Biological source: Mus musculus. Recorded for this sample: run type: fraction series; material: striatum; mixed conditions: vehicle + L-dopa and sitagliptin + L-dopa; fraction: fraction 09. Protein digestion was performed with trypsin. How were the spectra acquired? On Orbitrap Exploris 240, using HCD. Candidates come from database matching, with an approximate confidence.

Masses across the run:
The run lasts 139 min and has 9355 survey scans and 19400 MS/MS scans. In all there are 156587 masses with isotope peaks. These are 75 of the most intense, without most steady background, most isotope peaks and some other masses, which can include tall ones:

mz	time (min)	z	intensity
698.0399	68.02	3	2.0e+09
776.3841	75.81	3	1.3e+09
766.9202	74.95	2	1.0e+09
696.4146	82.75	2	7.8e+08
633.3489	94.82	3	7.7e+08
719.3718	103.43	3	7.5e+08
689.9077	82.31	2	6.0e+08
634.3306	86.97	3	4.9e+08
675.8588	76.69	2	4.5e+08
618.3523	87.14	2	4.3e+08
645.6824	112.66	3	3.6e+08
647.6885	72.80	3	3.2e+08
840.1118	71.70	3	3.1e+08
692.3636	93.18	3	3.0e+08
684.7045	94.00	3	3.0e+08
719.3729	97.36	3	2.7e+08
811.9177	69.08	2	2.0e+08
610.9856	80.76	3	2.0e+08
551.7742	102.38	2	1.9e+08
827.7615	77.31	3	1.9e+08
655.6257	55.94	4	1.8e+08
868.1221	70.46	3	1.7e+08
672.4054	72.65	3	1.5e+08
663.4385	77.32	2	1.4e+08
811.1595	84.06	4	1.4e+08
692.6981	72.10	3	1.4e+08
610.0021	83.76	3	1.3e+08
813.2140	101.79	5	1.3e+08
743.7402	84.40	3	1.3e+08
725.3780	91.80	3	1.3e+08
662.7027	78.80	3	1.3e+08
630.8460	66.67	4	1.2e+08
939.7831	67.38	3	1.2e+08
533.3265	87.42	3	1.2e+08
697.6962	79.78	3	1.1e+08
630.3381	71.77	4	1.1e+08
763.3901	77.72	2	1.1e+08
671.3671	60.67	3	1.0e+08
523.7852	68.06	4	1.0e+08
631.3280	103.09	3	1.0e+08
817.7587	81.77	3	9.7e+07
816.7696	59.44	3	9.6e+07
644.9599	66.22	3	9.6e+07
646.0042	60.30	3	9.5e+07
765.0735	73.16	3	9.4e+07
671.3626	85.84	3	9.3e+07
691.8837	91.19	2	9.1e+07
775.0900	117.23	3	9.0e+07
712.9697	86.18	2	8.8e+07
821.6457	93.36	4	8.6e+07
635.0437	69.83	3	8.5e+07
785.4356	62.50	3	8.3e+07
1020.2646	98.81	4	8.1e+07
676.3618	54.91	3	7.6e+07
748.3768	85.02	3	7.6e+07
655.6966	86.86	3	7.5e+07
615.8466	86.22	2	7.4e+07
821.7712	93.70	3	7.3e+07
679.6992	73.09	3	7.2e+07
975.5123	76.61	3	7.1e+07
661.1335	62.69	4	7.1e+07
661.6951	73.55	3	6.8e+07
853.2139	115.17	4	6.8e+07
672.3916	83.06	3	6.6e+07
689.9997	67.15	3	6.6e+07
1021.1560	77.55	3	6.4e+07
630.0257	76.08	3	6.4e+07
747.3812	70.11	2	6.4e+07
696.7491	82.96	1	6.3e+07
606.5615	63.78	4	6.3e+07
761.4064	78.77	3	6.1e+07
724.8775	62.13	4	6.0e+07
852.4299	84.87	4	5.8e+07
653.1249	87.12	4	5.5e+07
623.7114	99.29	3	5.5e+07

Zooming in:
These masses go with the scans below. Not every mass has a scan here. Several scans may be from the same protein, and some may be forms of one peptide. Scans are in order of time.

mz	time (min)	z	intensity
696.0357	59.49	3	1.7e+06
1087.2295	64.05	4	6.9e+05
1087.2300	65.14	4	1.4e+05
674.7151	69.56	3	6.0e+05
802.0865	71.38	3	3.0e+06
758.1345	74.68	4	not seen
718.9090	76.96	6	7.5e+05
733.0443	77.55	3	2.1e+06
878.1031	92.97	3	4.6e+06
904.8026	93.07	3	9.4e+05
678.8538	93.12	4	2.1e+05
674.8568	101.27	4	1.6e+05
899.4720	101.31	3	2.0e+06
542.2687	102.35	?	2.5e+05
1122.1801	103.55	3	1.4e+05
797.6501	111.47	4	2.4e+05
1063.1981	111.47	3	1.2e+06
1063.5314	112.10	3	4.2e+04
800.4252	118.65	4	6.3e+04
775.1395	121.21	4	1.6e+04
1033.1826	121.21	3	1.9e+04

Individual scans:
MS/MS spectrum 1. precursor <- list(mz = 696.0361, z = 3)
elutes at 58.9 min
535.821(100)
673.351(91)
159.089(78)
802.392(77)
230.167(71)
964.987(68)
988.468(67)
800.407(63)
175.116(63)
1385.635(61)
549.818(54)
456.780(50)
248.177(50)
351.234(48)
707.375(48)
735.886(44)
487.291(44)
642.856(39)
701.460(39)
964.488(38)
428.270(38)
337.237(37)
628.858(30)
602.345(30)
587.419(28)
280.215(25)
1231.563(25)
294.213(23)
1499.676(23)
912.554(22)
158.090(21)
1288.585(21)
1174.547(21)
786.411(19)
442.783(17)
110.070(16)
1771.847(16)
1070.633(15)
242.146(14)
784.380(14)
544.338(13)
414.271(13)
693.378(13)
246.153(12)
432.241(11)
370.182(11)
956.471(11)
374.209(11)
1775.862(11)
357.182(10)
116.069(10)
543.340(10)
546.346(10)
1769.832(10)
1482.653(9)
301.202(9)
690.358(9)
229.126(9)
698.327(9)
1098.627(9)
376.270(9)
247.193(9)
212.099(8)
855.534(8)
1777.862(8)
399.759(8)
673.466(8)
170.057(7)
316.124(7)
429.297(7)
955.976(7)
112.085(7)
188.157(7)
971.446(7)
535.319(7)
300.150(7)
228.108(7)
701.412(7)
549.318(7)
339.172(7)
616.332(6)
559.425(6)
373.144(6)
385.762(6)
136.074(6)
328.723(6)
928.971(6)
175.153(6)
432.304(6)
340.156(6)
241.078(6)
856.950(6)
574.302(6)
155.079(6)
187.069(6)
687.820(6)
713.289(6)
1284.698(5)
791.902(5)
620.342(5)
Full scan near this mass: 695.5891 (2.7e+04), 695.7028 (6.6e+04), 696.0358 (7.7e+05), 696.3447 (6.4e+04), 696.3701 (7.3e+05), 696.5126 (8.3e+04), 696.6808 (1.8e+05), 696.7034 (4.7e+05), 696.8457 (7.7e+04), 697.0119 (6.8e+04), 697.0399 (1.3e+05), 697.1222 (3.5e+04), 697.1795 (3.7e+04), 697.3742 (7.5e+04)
Proposed sequence: [+229.1629]-K[+229.1629]NPGGWWEGELQAR (0.99)
From: Intersectin-1 (Itsn1, Q9Z0R4)
Matched peaks: 112.085 -> R-NH3 immonium, 155.079 -> internal PG, 158.090 -> y1-NH3+, 159.089 -> W immonium, 175.116 -> y1+, 187.069 -> internal EG, 212.099 -> internal NP, 229.126 -> y2-NH3+, 230.167 -> whole tag, 242.146 -> internal LQ, 246.153 -> y2+, 294.213 -> b1++, 300.150 -> internal GEL, 316.124 -> internal WE, 351.234 -> b2++, 357.182 -> y3-NH3+, 373.144 -> internal WEG, 374.209 -> y3+, 399.759 -> b3++, 428.270 -> b4++, 456.780 -> b5++, 487.291 -> y4+, 549.818 -> b6++, 559.425 -> a1+, 587.419 -> b1+, 616.332 -> y5+, 642.856 -> b7++, 673.351 -> y6+, 673.466 -> a2+, 690.358 -> parent-NH3+++, 701.460 -> b2+, 707.375 -> b8++, 713.289 -> internal PGGWWE, 735.886 -> b9++, 784.380 -> y7-H2O+, 800.407 -> b10++, 802.392 -> y7+, 855.534 -> b4+, 856.950 -> b11++, 912.554 -> b5+, 971.446 -> y8-NH3+, 988.468 -> y8+, 1070.633 -> a6+, 1098.627 -> b6+, 1174.547 -> y9+, 1231.563 -> y10+, 1284.698 -> b7+, 1288.585 -> y11+, 1385.635 -> y12+, 1482.653 -> y13-NH3+, 1499.676 -> y13+

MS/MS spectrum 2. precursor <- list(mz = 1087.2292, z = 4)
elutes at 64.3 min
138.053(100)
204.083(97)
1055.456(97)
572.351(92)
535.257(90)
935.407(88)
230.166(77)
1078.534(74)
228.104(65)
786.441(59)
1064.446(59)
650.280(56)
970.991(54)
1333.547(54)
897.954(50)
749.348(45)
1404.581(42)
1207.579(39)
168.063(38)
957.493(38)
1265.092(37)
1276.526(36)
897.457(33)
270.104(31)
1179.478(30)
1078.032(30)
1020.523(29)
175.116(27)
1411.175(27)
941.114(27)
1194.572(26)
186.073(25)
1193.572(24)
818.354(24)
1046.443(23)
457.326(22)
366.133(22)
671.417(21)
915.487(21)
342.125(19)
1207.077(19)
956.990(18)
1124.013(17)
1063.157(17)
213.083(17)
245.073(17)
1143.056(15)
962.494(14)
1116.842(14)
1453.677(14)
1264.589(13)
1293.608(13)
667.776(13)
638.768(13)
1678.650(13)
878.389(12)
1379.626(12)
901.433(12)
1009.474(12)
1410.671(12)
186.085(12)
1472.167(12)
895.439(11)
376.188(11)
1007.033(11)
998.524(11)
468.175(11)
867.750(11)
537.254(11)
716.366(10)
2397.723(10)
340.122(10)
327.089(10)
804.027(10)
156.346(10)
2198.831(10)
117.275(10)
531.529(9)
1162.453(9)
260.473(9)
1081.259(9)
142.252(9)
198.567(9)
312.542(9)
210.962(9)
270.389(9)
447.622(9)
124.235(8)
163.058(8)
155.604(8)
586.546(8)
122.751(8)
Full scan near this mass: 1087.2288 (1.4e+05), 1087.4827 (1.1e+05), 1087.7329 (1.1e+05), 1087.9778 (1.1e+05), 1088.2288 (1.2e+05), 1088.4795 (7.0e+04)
Proposed sequence: K[+229.1629]VDVDEYDENK[+229.1629]FVDEEDGGDGQAGPDEGEVDSC[+57.0215]LR (0.99)
From: Actin-related protein 2/3 complex subunit 5 (Arpc5, Q9CPW4)
Matched peaks: 175.116 -> y1+, 230.166 -> whole tag, 270.104 -> internal GPD, 342.125 -> internal PDE, 457.326 -> b2+, 535.257 -> y4+, 572.351 -> b3+, 638.768 -> y11++, 650.280 -> y5+, 671.417 -> b4+, 716.366 -> internal DENK[+229.1629], 749.348 -> y6+, 786.441 -> b5+, 878.389 -> y7+, 897.457 -> b11++, 897.954 -> b11++ 13C, 915.487 -> b6+, 935.407 -> y8+, 970.991 -> b12++, 1020.523 -> b13++, 1046.443 -> y9-H2O+, 1064.446 -> y9+, 1078.032 -> b14++, 1078.534 -> b7+, 1162.453 -> y10-NH3+, 1179.478 -> y10+, 1193.572 -> b8+, 1194.572 -> b8+ 13C, 1207.077 -> b16++, 1207.579 -> b16++ 13C, 1264.589 -> b17++, 1265.092 -> b17++ 13C, 1276.526 -> y11+, 1333.547 -> y12+, 1404.581 -> y13+

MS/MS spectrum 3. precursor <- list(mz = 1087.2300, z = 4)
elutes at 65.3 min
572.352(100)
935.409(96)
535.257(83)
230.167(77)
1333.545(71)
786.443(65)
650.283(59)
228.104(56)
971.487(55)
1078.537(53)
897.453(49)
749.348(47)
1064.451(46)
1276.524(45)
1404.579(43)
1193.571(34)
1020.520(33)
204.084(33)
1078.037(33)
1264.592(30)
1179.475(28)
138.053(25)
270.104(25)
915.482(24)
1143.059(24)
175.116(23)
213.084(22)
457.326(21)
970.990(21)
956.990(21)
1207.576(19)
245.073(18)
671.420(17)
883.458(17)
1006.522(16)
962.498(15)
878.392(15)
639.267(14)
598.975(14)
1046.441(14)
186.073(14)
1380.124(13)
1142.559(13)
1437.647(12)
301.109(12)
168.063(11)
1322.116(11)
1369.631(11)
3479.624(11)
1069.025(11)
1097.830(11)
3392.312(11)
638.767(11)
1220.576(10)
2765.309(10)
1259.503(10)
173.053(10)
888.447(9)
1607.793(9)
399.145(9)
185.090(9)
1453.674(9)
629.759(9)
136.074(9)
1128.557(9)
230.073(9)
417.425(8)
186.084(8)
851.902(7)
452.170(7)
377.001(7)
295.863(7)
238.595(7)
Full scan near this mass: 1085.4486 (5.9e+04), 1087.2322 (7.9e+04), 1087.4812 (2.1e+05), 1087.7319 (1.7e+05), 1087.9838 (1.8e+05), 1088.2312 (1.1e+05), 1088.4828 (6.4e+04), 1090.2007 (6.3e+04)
The same precursor as scan 2. Recurring here: scan 2's y7+, y8+, y9+, y10+, y11+, y11++, y12+ and y13+.
Proposed sequence: K[+229.1629]VDVDEYDENK[+229.1629]FVDEEDGGDGQAGPDEGEVDSC[+57.0215]LR (0.99)
From: Actin-related protein 2/3 complex subunit 5 (Arpc5, Q9CPW4)
Matched peaks: 136.074 -> Y immonium, 173.053 -> internal DG, 175.116 -> y1+, 185.090 -> internal PD-CO, 186.084 -> internal GQ, 213.084 -> internal PD, 230.073 -> internal DGG, 230.167 -> whole tag, 245.073 -> internal DE, 270.104 -> internal GPD, 301.109 -> internal DGQ, 399.145 -> internal GPDE, 457.326 -> b2+, 535.257 -> y4+, 572.352 -> b3+, 629.759 -> y11-H2O++, 638.767 -> y11++, 639.267 -> y11++ 13C, 650.283 -> y5+, 671.420 -> b4+, 749.348 -> y6+, 786.443 -> b5+, 878.392 -> y7+, 888.447 -> b11-H2O++, 897.453 -> b11++, 915.482 -> b6+, 935.409 -> y8+, 970.990 -> b12++, 1020.520 -> b13++, 1046.441 -> y9-H2O+, 1064.451 -> y9+, 1069.025 -> b14-H2O++, 1078.037 -> b14++, 1078.537 -> b7+, 1142.559 -> b15++, 1143.059 -> b15++ 13C, 1179.475 -> y10+, 1193.571 -> b8+, 1259.503 -> y11-NH3+, 1264.592 -> b17++, 1276.524 -> y11+, 1333.545 -> y12+, 1404.579 -> y13+

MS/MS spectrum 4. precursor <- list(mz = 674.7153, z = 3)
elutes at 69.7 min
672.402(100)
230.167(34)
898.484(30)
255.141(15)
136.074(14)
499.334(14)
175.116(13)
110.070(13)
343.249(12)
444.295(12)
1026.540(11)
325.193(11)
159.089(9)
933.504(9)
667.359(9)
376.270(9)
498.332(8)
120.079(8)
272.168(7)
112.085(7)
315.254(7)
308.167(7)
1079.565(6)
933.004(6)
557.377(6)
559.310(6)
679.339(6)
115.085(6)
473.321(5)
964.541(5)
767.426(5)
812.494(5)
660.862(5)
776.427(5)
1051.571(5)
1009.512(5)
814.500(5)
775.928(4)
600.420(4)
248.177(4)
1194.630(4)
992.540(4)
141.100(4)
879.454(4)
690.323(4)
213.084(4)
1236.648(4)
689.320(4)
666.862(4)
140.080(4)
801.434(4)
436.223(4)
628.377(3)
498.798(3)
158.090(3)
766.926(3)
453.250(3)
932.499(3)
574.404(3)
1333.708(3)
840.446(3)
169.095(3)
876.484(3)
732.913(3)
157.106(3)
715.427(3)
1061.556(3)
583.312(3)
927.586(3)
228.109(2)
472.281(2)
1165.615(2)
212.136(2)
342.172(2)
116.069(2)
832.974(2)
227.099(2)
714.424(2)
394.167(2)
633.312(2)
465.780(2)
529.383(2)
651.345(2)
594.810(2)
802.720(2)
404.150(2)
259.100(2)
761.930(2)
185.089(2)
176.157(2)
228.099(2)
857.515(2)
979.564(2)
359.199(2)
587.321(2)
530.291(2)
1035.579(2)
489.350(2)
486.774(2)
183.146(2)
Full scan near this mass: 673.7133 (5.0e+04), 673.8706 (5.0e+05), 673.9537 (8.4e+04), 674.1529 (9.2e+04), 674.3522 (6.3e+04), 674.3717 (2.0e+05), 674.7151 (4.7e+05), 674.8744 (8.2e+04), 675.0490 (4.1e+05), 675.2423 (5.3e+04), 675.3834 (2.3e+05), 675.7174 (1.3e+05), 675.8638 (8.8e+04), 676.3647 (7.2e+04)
Proposed sequence: [+229.1629]-LTLDPARQPELSLSPR (0.95)
From: N-alpha-acetyltransferase 80 (Naa80, Q9R123)
Matched peaks: 112.085 -> R-NH3 immonium, 141.100 -> internal PA-CO, 157.106 -> y1-H2O+, 158.090 -> y1-NH3+, 169.095 -> internal PA, 175.116 -> y1+, 185.089 -> internal SP, 213.084 -> internal DP, 227.099 -> internal PE, 230.167 -> whole tag, 255.141 -> y2-NH3+, 272.168 -> y2+, 315.254 -> a1+, 325.193 -> internal PAR, 342.172 -> y3-NH3+, 343.249 -> b1+, 359.199 -> y3+, 444.295 -> b2+, 453.250 -> internal PARQ, 472.281 -> y4+, 498.798 -> b7++, 529.383 -> a3+, 557.377 -> b3+, 559.310 -> y5+, 583.312 -> y10-NH3++, 666.862 -> y12-H2O++, 667.359 -> b10-NH3++, 672.402 -> b4+, 679.339 -> internal PARQPE, 766.926 -> b12-H2O++, 767.426 -> b12-H2O++ 13C, 775.928 -> b12++, 776.427 -> b12++ 13C, 801.434 -> y7+, 840.446 -> y15++, 898.484 -> y8+, 979.564 -> b7-NH3+, 1009.512 -> y9-NH3+, 1026.540 -> y9+, 1165.615 -> y10-NH3+, 1236.648 -> y11-NH3+, 1333.708 -> b10-NH3+

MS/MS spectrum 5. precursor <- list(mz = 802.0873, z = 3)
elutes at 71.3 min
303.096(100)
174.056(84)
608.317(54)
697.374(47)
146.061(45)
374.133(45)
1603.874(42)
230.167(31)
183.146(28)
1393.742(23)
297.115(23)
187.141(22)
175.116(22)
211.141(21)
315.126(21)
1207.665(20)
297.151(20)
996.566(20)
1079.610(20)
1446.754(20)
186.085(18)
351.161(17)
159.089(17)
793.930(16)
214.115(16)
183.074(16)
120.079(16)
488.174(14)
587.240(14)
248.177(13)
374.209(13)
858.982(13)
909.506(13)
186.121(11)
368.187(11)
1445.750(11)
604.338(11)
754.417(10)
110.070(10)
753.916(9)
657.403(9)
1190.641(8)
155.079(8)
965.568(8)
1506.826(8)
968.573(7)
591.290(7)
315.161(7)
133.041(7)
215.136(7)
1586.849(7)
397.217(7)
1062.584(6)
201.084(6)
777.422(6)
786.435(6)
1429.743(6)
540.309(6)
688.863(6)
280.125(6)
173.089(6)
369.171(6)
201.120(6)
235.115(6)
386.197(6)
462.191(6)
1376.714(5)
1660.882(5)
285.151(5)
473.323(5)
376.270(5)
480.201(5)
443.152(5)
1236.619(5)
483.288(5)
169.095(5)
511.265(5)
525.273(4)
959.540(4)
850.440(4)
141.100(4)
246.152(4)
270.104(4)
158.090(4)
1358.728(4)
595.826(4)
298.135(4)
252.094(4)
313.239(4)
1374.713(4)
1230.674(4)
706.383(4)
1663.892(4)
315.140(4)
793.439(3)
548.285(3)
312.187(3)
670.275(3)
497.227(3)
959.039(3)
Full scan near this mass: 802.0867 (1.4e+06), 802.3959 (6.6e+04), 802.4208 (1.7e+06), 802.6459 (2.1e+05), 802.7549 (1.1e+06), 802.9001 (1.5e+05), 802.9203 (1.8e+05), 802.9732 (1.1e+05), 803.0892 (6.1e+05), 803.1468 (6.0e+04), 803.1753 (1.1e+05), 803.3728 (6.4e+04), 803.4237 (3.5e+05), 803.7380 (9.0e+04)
Proposed sequence: [+42.0106]-MEANVTIPIWQNK[+229.1629]PHGAAR (0.99)
From: Mitochondrial fission regulator 1-like (Mtfr1l, Q9CWE0)
Matched peaks: 110.070 -> H immonium, 146.061 -> a1+, 158.090 -> y1-NH3+, 159.089 -> W immonium, 173.089 -> internal EA-CO, 174.056 -> b1+, 175.116 -> y1+, 183.074 -> internal EA-H2O, 183.146 -> internal IP-CO, 186.085 -> internal AN, 186.121 -> internal NV-CO, 187.141 -> internal TI-CO, 201.084 -> internal EA, 201.120 -> internal VT, 211.141 -> internal IP, 214.115 -> internal NV, 215.136 -> internal TI, 230.167 -> whole tag, 235.115 -> internal PH, 246.152 -> y2+, 285.151 -> internal ANV, 297.115 -> internal EAN-H2O, 297.151 -> internal NVT-H2O, 303.096 -> b2+, 312.187 -> internal TIP, 315.126 -> internal EAN, 315.140 -> internal WQ, 315.161 -> internal NVT, 374.133 -> b3+, 374.209 -> y4+, 386.197 -> internal ANVT, 397.217 -> internal PIW, 483.288 -> y7++, 488.174 -> b4+, 511.265 -> y5+, 525.273 -> internal PIWQ, 540.309 -> y8++, 587.240 -> b5+, 591.290 -> y6-NH3+, 595.826 -> y9-NH3++, 604.338 -> y9++, 608.317 -> y6+, 670.275 -> b6-H2O+, 688.863 -> y10-NH3++, 697.374 -> y10++, 753.916 -> y11++, 754.417 -> y11++ 13C, 786.435 -> internal WQNK[+229.1629], 793.930 -> y12-NH3++, 858.982 -> y13++, 909.506 -> y14++, 959.039 -> y15++, 959.540 -> y15++ 13C, 965.568 -> y7+, 996.566 -> internal PIWQNK[+229.1629], 1062.584 -> y8-NH3+, 1079.610 -> y8+, 1190.641 -> y9-NH3+, 1207.665 -> y9+, 1376.714 -> y10-NH3+, 1393.742 -> y10+, 1506.826 -> y11+, 1586.849 -> y12-NH3+, 1603.874 -> y12+

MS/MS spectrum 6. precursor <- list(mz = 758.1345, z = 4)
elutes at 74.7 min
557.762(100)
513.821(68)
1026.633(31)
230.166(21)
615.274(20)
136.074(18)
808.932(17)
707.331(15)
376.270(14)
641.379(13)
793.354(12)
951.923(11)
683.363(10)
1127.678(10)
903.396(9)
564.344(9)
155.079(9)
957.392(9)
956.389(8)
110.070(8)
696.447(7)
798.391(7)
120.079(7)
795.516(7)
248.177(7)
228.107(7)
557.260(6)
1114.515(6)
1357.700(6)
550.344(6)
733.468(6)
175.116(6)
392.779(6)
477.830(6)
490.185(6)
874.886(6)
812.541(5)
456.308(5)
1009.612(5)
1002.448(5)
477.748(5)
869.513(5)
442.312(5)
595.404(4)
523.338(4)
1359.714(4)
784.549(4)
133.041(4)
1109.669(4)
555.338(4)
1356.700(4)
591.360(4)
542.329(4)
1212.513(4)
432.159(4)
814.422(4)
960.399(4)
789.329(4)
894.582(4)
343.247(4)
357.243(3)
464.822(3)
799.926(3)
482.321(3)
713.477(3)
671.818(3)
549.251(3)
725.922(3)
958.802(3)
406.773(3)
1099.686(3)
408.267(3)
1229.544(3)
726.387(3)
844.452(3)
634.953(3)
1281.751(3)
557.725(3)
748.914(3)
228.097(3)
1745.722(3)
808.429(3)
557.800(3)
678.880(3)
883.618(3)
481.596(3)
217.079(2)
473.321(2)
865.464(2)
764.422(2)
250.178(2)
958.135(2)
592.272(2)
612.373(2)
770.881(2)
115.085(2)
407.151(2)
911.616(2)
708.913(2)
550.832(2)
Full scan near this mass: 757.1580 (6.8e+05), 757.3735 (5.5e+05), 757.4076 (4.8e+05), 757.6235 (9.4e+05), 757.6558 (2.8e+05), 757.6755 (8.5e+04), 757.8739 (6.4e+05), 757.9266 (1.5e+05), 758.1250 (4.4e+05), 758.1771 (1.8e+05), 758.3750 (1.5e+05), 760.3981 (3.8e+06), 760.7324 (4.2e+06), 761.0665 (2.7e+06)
Proposed sequence: [+229.1629]-LRLTVVDTPGYGDAIN[+0.9840]C[+57.0215]RDC[+57.0215]FK[+229.1629] (0.99)
From: Septin-2 (Septin2, P42208)
Matched peaks: 120.079 -> F immonium, 133.041 -> C(cam) immonium, 136.074 -> Y immonium, 155.079 -> internal PG, 217.079 -> internal DT, 230.166 -> whole tag, 250.178 -> b2++, 343.247 -> b1+, 357.243 -> b4++, 376.270 -> y1+, 406.773 -> b5++, 407.151 -> internal YGDA, 432.159 -> internal N[+0.9840]C[+57.0215]R, 456.308 -> b6++, 477.748 -> y5++, 482.321 -> b2-NH3+, 490.185 -> internal PGYGD, 513.821 -> b7++, 523.338 -> y2+, 549.251 -> y6-NH3++, 555.338 -> b8-H2O++, 557.762 -> y6++, 564.344 -> b8++, 595.404 -> b3-NH3+, 615.274 -> y7++, 634.953 -> y14+++, 641.379 -> b10++, 671.818 -> y8++, 683.363 -> y3+, 696.447 -> b4-NH3+, 707.331 -> y9++, 713.477 -> b4+, 784.549 -> a5+, 793.354 -> y11++, 795.516 -> b5-NH3+, 798.391 -> y4+, 799.926 -> b13-H2O++, 808.932 -> b13++, 812.541 -> b5+, 844.452 -> b14++, 874.886 -> y12++, 883.618 -> a6+, 894.582 -> b6-NH3+, 903.396 -> y13++, 911.616 -> b6+, 951.923 -> y14++, 1002.448 -> y15++, 1009.612 -> b7-NH3+, 1026.633 -> b7+, 1099.686 -> a8+, 1109.669 -> b8-H2O+, 1114.515 -> y6+, 1127.678 -> b8+, 1212.513 -> y7-NH3+, 1229.544 -> y7+, 1281.751 -> b10+

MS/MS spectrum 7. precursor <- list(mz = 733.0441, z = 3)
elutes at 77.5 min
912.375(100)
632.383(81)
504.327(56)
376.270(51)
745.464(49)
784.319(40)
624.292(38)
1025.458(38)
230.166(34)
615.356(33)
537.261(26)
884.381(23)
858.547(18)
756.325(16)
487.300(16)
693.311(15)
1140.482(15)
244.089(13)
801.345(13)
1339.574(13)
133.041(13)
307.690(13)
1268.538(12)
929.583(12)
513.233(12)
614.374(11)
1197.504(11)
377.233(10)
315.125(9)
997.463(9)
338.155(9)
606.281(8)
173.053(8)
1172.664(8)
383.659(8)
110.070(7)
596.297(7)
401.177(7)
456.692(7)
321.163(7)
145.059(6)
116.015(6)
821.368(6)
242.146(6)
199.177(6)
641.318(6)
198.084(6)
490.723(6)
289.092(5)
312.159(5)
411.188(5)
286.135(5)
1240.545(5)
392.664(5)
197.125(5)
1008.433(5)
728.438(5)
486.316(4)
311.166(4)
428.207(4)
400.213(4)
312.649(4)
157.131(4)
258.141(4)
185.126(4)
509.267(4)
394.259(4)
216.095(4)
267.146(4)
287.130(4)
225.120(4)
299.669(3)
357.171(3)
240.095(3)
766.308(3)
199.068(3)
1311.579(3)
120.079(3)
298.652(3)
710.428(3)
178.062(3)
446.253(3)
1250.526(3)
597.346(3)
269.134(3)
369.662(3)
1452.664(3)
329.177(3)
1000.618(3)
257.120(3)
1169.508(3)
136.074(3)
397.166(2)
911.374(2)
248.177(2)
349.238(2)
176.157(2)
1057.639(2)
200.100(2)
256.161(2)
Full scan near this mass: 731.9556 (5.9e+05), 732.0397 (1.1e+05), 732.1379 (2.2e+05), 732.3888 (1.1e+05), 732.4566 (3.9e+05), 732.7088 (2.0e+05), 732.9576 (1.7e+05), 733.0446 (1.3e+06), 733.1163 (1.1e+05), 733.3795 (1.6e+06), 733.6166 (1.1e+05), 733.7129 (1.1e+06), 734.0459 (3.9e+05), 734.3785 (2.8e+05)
Proposed sequence: [+229.1629]-FC[+57.0215]SC[+57.0215]QLN[+0.9840]GAALIQQK[+229.1629] (0.99)
From: Intersectin-1 (Itsn1, Q9Z0R4)
Matched peaks: 120.079 -> F immonium, 133.041 -> C(cam) immonium, 145.059 -> internal N[+0.9840]G-CO, 157.131 -> internal AL-CO, 173.053 -> internal N[+0.9840]G, 185.126 -> internal AL, 200.100 -> internal GAA, 230.166 -> whole tag, 242.146 -> internal QL, 244.089 -> internal N[+0.9840]GA, 256.161 -> internal AAL, 257.120 -> internal QQ, 286.135 -> internal LN[+0.9840]G, 289.092 -> internal C[+57.0215]Q, 315.125 -> internal N[+0.9840]GAA, 349.238 -> a1+, 357.171 -> internal QLN[+0.9840], 376.270 -> y1+, 377.233 -> b1+, 486.316 -> y2-H2O+, 487.300 -> y2-NH3+, 504.327 -> y2+, 509.267 -> a2+, 537.261 -> b2+, 596.297 -> a3+, 606.281 -> b3-H2O+, 614.374 -> y3-H2O+, 615.356 -> y3-NH3+, 624.292 -> b3+, 632.383 -> y3+, 728.438 -> y4-NH3+, 745.464 -> y4+, 756.325 -> a4+, 766.308 -> b4-H2O+, 784.319 -> b4+, 858.547 -> y5+, 884.381 -> a5+, 912.375 -> b5+, 929.583 -> y6+, 997.463 -> a6+, 1000.618 -> y7+, 1008.433 -> b6-NH3+, 1025.458 -> b6+, 1057.639 -> y8+, 1140.482 -> b7+, 1169.508 -> a8+, 1172.664 -> y9+, 1197.504 -> b8+, 1240.545 -> a9+, 1250.526 -> b9-H2O+, 1268.538 -> b9+, 1311.579 -> a10+, 1339.574 -> b10+, 1452.664 -> b11+

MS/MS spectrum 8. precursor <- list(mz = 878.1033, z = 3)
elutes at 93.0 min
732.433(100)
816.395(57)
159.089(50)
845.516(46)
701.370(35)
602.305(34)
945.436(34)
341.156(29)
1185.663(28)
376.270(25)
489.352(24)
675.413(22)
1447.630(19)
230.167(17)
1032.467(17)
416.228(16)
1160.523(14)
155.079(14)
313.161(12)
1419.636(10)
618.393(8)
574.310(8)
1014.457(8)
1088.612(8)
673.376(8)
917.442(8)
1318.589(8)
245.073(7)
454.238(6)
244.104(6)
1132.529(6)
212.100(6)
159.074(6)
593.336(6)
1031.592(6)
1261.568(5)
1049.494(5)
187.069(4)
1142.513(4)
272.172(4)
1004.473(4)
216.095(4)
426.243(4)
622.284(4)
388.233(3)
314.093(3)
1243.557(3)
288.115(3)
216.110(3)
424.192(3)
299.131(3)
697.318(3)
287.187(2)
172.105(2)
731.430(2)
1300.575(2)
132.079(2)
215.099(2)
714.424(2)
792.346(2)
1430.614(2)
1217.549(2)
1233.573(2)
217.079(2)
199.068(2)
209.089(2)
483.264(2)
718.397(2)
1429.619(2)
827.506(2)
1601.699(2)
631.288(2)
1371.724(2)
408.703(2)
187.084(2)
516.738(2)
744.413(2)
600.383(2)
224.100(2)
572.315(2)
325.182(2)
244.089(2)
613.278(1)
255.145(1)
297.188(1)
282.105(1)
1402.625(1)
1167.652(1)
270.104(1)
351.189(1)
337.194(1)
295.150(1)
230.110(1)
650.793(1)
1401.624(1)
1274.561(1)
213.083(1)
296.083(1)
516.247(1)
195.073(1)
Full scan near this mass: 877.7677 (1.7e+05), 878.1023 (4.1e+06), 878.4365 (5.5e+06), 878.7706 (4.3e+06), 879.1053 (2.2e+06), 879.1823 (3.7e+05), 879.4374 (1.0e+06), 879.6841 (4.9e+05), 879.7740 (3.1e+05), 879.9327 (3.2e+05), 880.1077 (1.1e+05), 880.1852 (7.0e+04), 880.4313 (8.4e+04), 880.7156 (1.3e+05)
Proposed sequence: [+229.1629]-GEWVDESQTGEPGWLGGELK[+229.1629] (0.99)
From: a variant or close relative of Intersectin-1 (Itsn1, Q9Z0R4)
Matched peaks: 155.079 -> internal PG, 159.074 -> internal TG, 159.089 -> W immonium, 187.069 -> internal GE, 199.068 -> internal ES-H2O, 212.100 -> internal QT-H2O, 215.099 -> internal VD, 216.095 -> internal SQ, 216.110 -> internal GW-CO, 217.079 -> internal ES, 230.110 -> internal QT, 230.167 -> whole tag, 244.089 -> internal GGE, 244.104 -> internal GW, 245.073 -> internal DE, 270.104 -> internal TGE-H2O, 287.187 -> b1+, 288.115 -> internal TGE, 341.156 -> internal PGW, 376.270 -> y1+, 388.233 -> a2+, 416.228 -> b2+, 454.238 -> internal PGWL, 489.352 -> y2+, 574.310 -> a3+, 593.336 -> y9++, 600.383 -> y3-H2O+, 602.305 -> b3+, 618.393 -> y3+, 673.376 -> a4+, 675.413 -> y4+, 701.370 -> b4+, 714.424 -> y5-H2O+, 732.433 -> y5+, 816.395 -> b5+, 827.506 -> y6-H2O+, 845.516 -> y6+, 917.442 -> a6+, 945.436 -> b6+, 1004.473 -> a7+, 1014.457 -> b7-H2O+, 1031.592 -> y7+, 1032.467 -> b7+, 1088.612 -> y8+, 1132.529 -> a8+, 1142.513 -> b8-H2O+, 1160.523 -> b8+, 1167.652 -> y9-H2O+, 1185.663 -> y9+, 1233.573 -> a9+, 1243.557 -> b9-H2O+, 1261.568 -> b9+, 1300.575 -> b10-H2O+, 1318.589 -> b10+, 1371.724 -> y11+, 1419.636 -> a11+, 1429.619 -> b11-H2O+, 1430.614 -> b11-NH3+, 1447.630 -> b11+, 1601.699 -> b13+

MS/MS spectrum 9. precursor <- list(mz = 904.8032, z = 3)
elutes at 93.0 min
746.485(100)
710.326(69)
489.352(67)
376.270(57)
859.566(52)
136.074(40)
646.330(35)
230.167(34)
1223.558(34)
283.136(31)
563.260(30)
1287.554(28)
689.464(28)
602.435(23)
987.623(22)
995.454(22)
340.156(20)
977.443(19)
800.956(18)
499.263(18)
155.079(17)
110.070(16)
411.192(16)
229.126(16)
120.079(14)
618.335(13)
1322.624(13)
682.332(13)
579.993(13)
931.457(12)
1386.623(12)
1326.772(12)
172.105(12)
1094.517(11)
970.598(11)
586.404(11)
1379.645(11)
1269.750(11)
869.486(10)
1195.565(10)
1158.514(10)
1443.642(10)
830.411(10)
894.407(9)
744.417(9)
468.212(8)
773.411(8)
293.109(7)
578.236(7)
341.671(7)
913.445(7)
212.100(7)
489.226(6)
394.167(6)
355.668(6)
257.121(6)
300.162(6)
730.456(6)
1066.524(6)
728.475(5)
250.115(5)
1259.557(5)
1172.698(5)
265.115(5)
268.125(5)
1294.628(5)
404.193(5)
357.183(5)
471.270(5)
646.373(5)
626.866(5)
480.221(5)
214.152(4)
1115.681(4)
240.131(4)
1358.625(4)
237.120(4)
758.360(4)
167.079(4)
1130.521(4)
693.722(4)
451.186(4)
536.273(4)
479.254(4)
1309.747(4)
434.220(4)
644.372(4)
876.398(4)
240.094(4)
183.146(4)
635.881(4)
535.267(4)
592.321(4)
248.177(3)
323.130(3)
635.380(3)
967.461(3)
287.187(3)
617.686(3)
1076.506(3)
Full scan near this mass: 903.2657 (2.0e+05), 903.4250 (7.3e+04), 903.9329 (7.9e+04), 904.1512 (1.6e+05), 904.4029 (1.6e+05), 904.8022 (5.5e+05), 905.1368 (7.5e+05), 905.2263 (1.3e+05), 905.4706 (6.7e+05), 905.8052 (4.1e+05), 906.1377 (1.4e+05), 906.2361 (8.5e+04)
Proposed sequence: [+229.1629]-GM[+15.9949]EFPSTYEVGPGQQLGSILK[+229.1629] (0.99)
From: Malonyl-CoA-acyl carrier protein transacylase, mitochondrial (Mcat, Q8R3F5)
Matched peaks: 120.079 -> F immonium, 136.074 -> Y immonium, 155.079 -> internal GP, 212.100 -> internal GPG, 229.126 -> internal QQ-CO, 230.167 -> whole tag, 237.120 -> internal TY-CO, 257.121 -> internal QQ, 265.115 -> internal TY, 283.136 -> internal PGQ, 287.187 -> b1+, 293.109 -> internal YE, 340.156 -> internal GPGQ, 376.270 -> y1+, 411.192 -> internal PGQQ, 434.220 -> b2+, 489.352 -> y2+, 499.263 -> b3-CH4SO+, 535.267 -> a3+, 563.260 -> b3+, 578.236 -> internal PSTYE, 602.435 -> y3+, 626.866 -> y10-NH3++, 635.380 -> y10++, 635.881 -> y10++ 13C, 646.330 -> b4-CH4SO+, 682.332 -> a4+, 689.464 -> y4+, 710.326 -> b4+, 728.475 -> y5-H2O+, 746.485 -> y5+, 830.411 -> b6-CH4SO+, 859.566 -> y6+, 876.398 -> b6-H2O+, 894.407 -> b6+, 931.457 -> b7-CH4SO+, 967.461 -> a7+, 970.598 -> y7-NH3+, 977.443 -> b7-H2O+, 987.623 -> y7+, 995.454 -> b7+, 1094.517 -> b8-CH4SO+, 1115.681 -> y8+, 1130.521 -> a8+, 1158.514 -> b8+, 1172.698 -> y9+, 1223.558 -> b9-CH4SO+, 1259.557 -> a9+, 1269.750 -> y10+, 1287.554 -> b9+, 1309.747 -> y11-NH3+, 1322.624 -> b10-CH4SO+, 1326.772 -> y11+, 1358.625 -> a10+, 1379.645 -> b11-CH4SO+, 1386.623 -> b10+, 1443.642 -> b11+

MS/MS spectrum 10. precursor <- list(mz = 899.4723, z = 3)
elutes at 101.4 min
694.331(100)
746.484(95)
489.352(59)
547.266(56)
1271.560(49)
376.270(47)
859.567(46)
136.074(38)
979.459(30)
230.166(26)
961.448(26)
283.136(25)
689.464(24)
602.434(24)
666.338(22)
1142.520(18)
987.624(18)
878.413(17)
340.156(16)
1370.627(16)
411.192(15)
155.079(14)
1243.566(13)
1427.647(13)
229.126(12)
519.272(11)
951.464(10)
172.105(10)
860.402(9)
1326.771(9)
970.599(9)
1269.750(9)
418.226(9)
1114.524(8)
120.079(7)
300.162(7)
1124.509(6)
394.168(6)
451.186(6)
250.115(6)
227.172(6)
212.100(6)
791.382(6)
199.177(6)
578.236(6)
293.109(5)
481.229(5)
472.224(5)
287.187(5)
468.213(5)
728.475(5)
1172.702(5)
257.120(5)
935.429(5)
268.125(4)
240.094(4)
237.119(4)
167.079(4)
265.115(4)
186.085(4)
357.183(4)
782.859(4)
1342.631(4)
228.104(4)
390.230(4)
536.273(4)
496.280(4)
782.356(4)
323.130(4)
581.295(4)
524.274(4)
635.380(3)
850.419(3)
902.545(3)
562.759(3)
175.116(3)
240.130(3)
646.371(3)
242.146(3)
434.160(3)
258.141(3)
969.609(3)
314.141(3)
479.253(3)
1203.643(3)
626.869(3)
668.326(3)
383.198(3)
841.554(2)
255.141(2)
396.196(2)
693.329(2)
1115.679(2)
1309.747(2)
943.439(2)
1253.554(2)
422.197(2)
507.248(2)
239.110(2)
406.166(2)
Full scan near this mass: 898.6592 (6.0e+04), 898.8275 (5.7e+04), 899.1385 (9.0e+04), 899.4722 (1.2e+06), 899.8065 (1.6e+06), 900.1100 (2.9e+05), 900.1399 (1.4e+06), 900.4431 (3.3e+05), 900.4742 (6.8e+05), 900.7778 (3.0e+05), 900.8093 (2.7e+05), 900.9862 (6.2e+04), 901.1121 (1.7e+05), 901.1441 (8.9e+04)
Compared with scan 9, the neutral mass is about 15.99 Da lighter. Recurring here: that scan's y5+, y6+, y7+, y8+, y9+, y10+, y10++ and y11+. Moved by the same mass: that scan's b2+ to 418.226, b3+ to 547.266, b4+ to 694.331, b6+ to 878.413, b7+ to 979.459.
Proposed sequence: [+229.1629]-GMEFPSTYEVGPGQQLGSILK[+229.1629] (0.99)
From: Malonyl-CoA-acyl carrier protein transacylase, mitochondrial (Mcat, Q8R3F5)
Matched peaks: 120.079 -> F immonium, 136.074 -> Y immonium, 155.079 -> internal GP, 186.085 -> internal GQ, 199.177 -> internal IL-CO, 212.100 -> internal GPG, 227.172 -> internal IL, 229.126 -> internal QQ-CO, 230.166 -> whole tag, 237.119 -> internal TY-CO, 240.130 -> internal LGS-H2O, 242.146 -> internal QL, 257.120 -> internal QQ, 258.141 -> internal LGS, 265.115 -> internal TY, 283.136 -> internal PGQ, 287.187 -> b1+, 293.109 -> internal YE, 314.141 -> internal GQQ, 340.156 -> internal GPGQ, 376.270 -> y1+, 390.230 -> a2+, 411.192 -> internal PGQQ, 418.226 -> b2+, 489.352 -> y2+, 519.272 -> a3+, 524.274 -> internal PGQQL, 547.266 -> b3+, 578.236 -> internal PSTYE, 581.295 -> internal PGQQLG, 602.434 -> y3+, 626.869 -> y10-NH3++, 635.380 -> y10++, 666.338 -> a4+, 689.464 -> y4+, 694.331 -> b4+, 728.475 -> y5-H2O+, 746.484 -> y5+, 791.382 -> b5+, 841.554 -> y6-H2O+, 850.419 -> a6+, 859.567 -> y6+, 860.402 -> b6-H2O+, 878.413 -> b6+, 951.464 -> a7+, 961.448 -> b7-H2O+, 969.609 -> y7-H2O+, 970.599 -> y7-NH3+, 979.459 -> b7+, 987.624 -> y7+, 1114.524 -> a8+, 1115.679 -> y8+, 1124.509 -> b8-H2O+, 1142.520 -> b8+, 1172.702 -> y9+, 1243.566 -> a9+, 1253.554 -> b9-H2O+, 1269.750 -> y10+, 1271.560 -> b9+, 1309.747 -> y11-NH3+, 1326.771 -> y11+, 1342.631 -> a10+, 1370.627 -> b10+, 1427.647 -> b11+

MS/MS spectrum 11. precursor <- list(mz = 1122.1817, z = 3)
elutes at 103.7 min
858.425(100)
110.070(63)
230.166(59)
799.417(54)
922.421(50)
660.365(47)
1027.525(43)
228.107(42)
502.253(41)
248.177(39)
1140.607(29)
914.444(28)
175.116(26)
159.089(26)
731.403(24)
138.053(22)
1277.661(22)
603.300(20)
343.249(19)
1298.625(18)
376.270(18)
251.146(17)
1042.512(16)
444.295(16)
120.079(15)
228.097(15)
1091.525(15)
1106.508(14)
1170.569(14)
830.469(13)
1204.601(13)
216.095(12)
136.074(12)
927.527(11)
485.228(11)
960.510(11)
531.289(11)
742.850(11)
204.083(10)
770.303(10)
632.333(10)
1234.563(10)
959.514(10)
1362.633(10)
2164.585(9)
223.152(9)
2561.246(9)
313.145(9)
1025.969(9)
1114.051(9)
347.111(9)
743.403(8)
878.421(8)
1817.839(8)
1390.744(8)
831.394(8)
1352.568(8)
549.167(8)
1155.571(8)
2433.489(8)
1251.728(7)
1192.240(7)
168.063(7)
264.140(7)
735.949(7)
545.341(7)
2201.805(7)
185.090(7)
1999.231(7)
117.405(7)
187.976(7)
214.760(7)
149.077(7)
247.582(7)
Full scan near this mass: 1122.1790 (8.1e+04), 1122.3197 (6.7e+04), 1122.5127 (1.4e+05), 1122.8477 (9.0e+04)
Proposed sequence: [+229.1629]-LTTDM[+15.9949]DPSQQWC[+57.0215]SDLHLLDM[+15.9949]LTPTER (0.99)
From: Intersectin-1 (Itsn1, Q9Z0R4)
Matched peaks: 110.070 -> H immonium, 159.089 -> W immonium, 175.116 -> y1+, 230.166 -> whole tag, 313.145 -> internal PSQ, 343.249 -> b1+, 444.295 -> b2+, 485.228 -> y4-NH3+, 502.253 -> y4+, 545.341 -> b3+, 549.167 -> internal WC[+57.0215]SD, 603.300 -> y5+, 660.365 -> b4+, 743.403 -> b5-CH4SO+, 799.417 -> y7-CH4SO+, 858.425 -> b6-CH4SO+, 914.444 -> y8-CH4SO+, 922.421 -> b6+, 1027.525 -> y9-CH4SO+, 1042.512 -> b8-CH4SO+, 1091.525 -> y9+, 1106.508 -> b8+, 1140.607 -> y10-CH4SO+, 1170.569 -> b9-CH4SO+, 1204.601 -> y10+, 1234.563 -> b9+, 1277.661 -> y11-CH4SO+, 1298.625 -> b10-CH4SO+, 1390.744 -> y12-CH4SO+

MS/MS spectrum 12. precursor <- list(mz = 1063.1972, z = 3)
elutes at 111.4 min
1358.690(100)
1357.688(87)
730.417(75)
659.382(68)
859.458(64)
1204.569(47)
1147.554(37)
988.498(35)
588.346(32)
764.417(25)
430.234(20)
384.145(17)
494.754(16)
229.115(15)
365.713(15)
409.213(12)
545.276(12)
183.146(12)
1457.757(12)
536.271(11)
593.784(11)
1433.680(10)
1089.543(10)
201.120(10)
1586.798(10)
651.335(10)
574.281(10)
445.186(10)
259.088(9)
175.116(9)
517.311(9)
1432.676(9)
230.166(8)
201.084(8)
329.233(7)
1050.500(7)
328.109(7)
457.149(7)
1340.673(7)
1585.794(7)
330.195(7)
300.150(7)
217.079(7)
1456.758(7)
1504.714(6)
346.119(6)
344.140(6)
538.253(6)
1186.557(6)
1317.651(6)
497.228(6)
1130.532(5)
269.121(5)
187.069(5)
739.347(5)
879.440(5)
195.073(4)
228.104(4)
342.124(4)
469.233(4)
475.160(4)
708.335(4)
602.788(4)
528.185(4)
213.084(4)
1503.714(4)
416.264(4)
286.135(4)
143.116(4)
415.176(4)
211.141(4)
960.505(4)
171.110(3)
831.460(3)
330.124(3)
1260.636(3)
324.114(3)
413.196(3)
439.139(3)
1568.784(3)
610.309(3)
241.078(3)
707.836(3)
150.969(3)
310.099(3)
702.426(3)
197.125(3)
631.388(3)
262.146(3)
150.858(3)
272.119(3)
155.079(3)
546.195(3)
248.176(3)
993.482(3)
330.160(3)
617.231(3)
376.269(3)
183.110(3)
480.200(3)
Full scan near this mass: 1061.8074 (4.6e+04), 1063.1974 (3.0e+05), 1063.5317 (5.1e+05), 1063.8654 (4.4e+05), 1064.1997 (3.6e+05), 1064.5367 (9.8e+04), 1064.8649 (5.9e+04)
Proposed sequence: [+229.1629]-VSTAAAEETDIDAVEVPLPGNDILEFSR (0.99)
From: Carboxyl-terminal PDZ ligand of neuronal nitric oxide synthase protein (Nos1ap, Q9D3A8)
Matched peaks: 143.116 -> internal AV-CO, 155.079 -> internal PG, 171.110 -> internal AV, 175.116 -> y1+, 183.146 -> internal PL-CO, 187.069 -> internal DA, 197.125 -> internal VP, 201.084 -> internal AE, 201.120 -> internal DI-CO, 211.141 -> internal PL, 217.079 -> internal TD, 229.115 -> internal DI, 230.166 -> whole tag, 241.078 -> internal EE-H2O, 259.088 -> internal EE, 262.146 -> y2+, 269.121 -> internal PGN, 272.119 -> internal AAE, 286.135 -> internal DAV, 300.150 -> internal IDA, 328.109 -> internal ETD-H2O, 329.233 -> b1+, 330.124 -> internal AEE, 330.160 -> internal TDI, 344.140 -> internal DID, 346.119 -> internal ETD, 384.145 -> internal PGND, 409.213 -> y3+, 415.176 -> internal DIDA, 416.264 -> b2+, 445.186 -> internal TDID, 475.160 -> internal EETD, 497.228 -> internal PGNDI, 517.311 -> b3+, 538.253 -> y4+, 574.281 -> y10++, 588.346 -> b4+, 610.309 -> internal PGNDIL, 631.388 -> a5+, 651.335 -> y5+, 659.382 -> b5+, 702.426 -> a6+, 730.417 -> b6+, 764.417 -> y6+, 831.460 -> a7+, 859.458 -> b7+, 879.440 -> y7+, 960.505 -> a8+, 988.498 -> b8+, 993.482 -> y8+, 1050.500 -> y9+, 1089.543 -> b9+, 1130.532 -> y10-NH3+, 1147.554 -> y10+, 1186.557 -> b10-H2O+, 1204.569 -> b10+, 1260.636 -> y11+, 1317.651 -> b11+, 1340.673 -> y12-NH3+, 1357.688 -> y12+, 1358.690 -> y12+ 13C, 1432.676 -> b12+, 1433.680 -> b12+ 13C, 1456.758 -> y13+, 1457.757 -> y13+ 13C, 1503.714 -> b13+, 1504.714 -> b13+ 13C, 1585.794 -> y14+, 1586.798 -> y14+ 13C

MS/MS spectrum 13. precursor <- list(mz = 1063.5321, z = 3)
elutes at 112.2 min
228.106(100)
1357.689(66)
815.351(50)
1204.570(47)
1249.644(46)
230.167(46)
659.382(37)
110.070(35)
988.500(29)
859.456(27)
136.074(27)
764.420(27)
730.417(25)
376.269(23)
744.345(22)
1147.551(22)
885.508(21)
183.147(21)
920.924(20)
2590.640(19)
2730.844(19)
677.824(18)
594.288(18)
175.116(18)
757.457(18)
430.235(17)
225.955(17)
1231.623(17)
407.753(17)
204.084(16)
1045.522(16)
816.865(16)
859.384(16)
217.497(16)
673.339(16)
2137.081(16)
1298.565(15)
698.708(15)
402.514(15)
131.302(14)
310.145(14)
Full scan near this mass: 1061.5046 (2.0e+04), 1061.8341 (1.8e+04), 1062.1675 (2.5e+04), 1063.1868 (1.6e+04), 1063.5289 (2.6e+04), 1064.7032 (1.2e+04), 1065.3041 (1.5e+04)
Proposed sequence: [+229.1629]-VSTAAAEETDIDAVEVPLPGNDILEFSR as its M+1 isotope (0.90)
From: Carboxyl-terminal PDZ ligand of neuronal nitric oxide synthase protein (Nos1ap, Q9D3A8)
Matched peaks: 175.116 -> y1+, 230.167 -> whole tag, 659.382 -> b5+, 730.417 -> b6+, 764.420 -> y6+, 859.456 -> b7+, 988.500 -> b8+, 1147.551 -> y10+, 1204.570 -> b10+, 1357.689 -> y12+

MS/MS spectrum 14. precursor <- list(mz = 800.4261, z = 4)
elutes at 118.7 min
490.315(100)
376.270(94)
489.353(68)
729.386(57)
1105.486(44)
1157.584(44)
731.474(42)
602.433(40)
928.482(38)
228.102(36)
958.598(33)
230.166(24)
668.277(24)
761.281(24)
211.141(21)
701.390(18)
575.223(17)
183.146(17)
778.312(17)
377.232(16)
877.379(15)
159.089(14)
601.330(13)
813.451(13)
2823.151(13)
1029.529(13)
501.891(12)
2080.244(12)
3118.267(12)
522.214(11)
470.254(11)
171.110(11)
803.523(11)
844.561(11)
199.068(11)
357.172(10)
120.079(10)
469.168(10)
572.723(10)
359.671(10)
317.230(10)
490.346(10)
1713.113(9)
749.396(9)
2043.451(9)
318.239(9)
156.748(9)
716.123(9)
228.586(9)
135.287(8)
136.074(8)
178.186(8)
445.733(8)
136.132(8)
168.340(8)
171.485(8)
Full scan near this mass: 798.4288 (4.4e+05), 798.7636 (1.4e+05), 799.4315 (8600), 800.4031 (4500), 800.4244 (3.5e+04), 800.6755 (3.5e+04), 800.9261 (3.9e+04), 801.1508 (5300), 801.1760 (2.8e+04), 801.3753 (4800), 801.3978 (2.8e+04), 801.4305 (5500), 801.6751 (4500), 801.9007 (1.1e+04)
Proposed sequence: [+229.1629]-FLPPEDTQPMM[+15.9949]AQGEPLLGGLELIK[+229.1629] (0.50); [+229.1629]-FLPPEDTQPM[+15.9949]MAQGEPLLGGLELIK[+229.1629] (0.40)
Same sequence; the site is what is uncertain.
From: Carboxyl-terminal PDZ ligand of neuronal nitric oxide synthase protein (Nos1ap, Q9D3A8)
Matched peaks (best match): 120.079 -> F immonium, 171.110 -> internal LG, 183.146 -> internal LP-CO, 211.141 -> internal LP, 230.166 -> whole tag, 357.172 -> internal GGLE, 376.270 -> y1+, 377.232 -> b1+, 489.353 -> y2+, 490.315 -> b2+, 575.223 -> internal PMM[+15.9949]AQ, 602.433 -> y3+, 668.277 -> internal PPEDTQ, 731.474 -> y4+, 813.451 -> b5+, 844.561 -> y5+, 928.482 -> b6+, 958.598 -> y7+, 1029.529 -> b7+, 1157.584 -> b8+

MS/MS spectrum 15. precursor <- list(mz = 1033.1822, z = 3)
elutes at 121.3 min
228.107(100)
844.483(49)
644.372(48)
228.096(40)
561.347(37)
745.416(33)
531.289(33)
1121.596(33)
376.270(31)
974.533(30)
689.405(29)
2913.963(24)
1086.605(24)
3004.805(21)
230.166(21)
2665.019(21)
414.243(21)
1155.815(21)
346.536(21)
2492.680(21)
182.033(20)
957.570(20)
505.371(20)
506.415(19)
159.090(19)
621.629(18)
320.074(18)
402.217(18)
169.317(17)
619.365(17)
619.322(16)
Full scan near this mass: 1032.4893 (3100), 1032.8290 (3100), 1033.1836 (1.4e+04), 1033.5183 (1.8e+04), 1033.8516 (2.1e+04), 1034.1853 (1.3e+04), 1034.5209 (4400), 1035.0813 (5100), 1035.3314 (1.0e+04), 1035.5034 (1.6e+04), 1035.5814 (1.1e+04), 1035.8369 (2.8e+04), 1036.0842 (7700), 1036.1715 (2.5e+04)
Proposed sequence: [+229.1629]-SDVITVLEQQDM[+15.9949]WWFGEVQGQK[+229.1629] (0.99)
From: Intersectin-1 (Itsn1, Q9Z0R4)
Matched peaks: 159.090 -> W immonium, 230.166 -> whole tag, 376.270 -> y1+, 531.289 -> b3+, 561.347 -> y3+, 644.372 -> b4+, 689.405 -> y4+, 745.416 -> b5+, 844.483 -> b6+, 957.570 -> b7+, 974.533 -> y7+, 1086.605 -> b8+, 1121.596 -> y8+

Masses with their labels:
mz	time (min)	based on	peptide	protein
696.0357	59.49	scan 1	[+229.1629]-K[+229.1629]NPGGWWEGELQAR	Itsn1
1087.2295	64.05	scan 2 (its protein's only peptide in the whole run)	K[+229.1629]VDVDEYDENK[+229.1629]FVDEEDGGDGQAGPDEGEVDSC[+57.0215]LR	Arpc5 (rests on one peptide)
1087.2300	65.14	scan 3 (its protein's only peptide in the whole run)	K[+229.1629]VDVDEYDENK[+229.1629]FVDEEDGGDGQAGPDEGEVDSC[+57.0215]LR	Arpc5 (rests on one peptide)
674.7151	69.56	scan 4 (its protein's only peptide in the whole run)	[+229.1629]-LTLDPARQPELSLSPR	Naa80 (rests on one peptide)
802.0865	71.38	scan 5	[+42.0106]-MEANVTIPIWQNK[+229.1629]PHGAAR	Mtfr1l
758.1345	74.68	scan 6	[+229.1629]-LRLTVVDTPGYGDAIN[+0.9840]C[+57.0215]RDC[+57.0215]FK[+229.1629]	Septin2
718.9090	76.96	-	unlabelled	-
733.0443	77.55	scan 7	[+229.1629]-FC[+57.0215]SC[+57.0215]QLN[+0.9840]GAALIQQK[+229.1629]	Itsn1
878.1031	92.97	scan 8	[+229.1629]-GEWVDESQTGEPGWLGGELK[+229.1629]	a variant or close relative of Itsn1
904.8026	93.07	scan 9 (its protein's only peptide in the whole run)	[+229.1629]-GM[+15.9949]EFPSTYEVGPGQQLGSILK[+229.1629]	Mcat (rests on one peptide)
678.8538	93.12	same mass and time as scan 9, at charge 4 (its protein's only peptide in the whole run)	[+229.1629]-GM[+15.9949]EFPSTYEVGPGQQLGSILK[+229.1629]	Mcat (rests on one peptide)
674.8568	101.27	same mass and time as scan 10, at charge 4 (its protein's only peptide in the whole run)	[+229.1629]-GMEFPSTYEVGPGQQLGSILK[+229.1629]	Mcat (rests on one peptide)
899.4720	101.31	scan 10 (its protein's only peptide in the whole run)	[+229.1629]-GMEFPSTYEVGPGQQLGSILK[+229.1629]	Mcat (rests on one peptide)
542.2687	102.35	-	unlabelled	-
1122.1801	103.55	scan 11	[+229.1629]-LTTDM[+15.9949]DPSQQWC[+57.0215]SDLHLLDM[+15.9949]LTPTER	Itsn1
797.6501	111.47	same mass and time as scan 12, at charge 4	[+229.1629]-VSTAAAEETDIDAVEVPLPGNDILEFSR	Nos1ap
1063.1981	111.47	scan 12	[+229.1629]-VSTAAAEETDIDAVEVPLPGNDILEFSR	Nos1ap
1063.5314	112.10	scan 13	[+229.1629]-VSTAAAEETDIDAVEVPLPGNDILEFSR as its M+1 isotope	Nos1ap
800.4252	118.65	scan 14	[+229.1629]-FLPPEDTQPMM[+15.9949]AQGEPLLGGLELIK[+229.1629] (site uncertain)	Nos1ap
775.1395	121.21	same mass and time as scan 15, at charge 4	[+229.1629]-SDVITVLEQQDM[+15.9949]WWFGEVQGQK[+229.1629]	Itsn1
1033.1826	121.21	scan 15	[+229.1629]-SDVITVLEQQDM[+15.9949]WWFGEVQGQK[+229.1629]	Itsn1

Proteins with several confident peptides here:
- Scans 1, 7, 8, 11 and 15: 5 peptides of Intersectin-1 (Itsn1, Q9Z0R4) or of its close relatives.
- Scans 12, 13 and 14: 2 peptides of Carboxyl-terminal PDZ ligand of neuronal nitric oxide synthase protein (Nos1ap, Q9D3A8). These scans cover residues 203-230 and 429-453 of its 503 residues.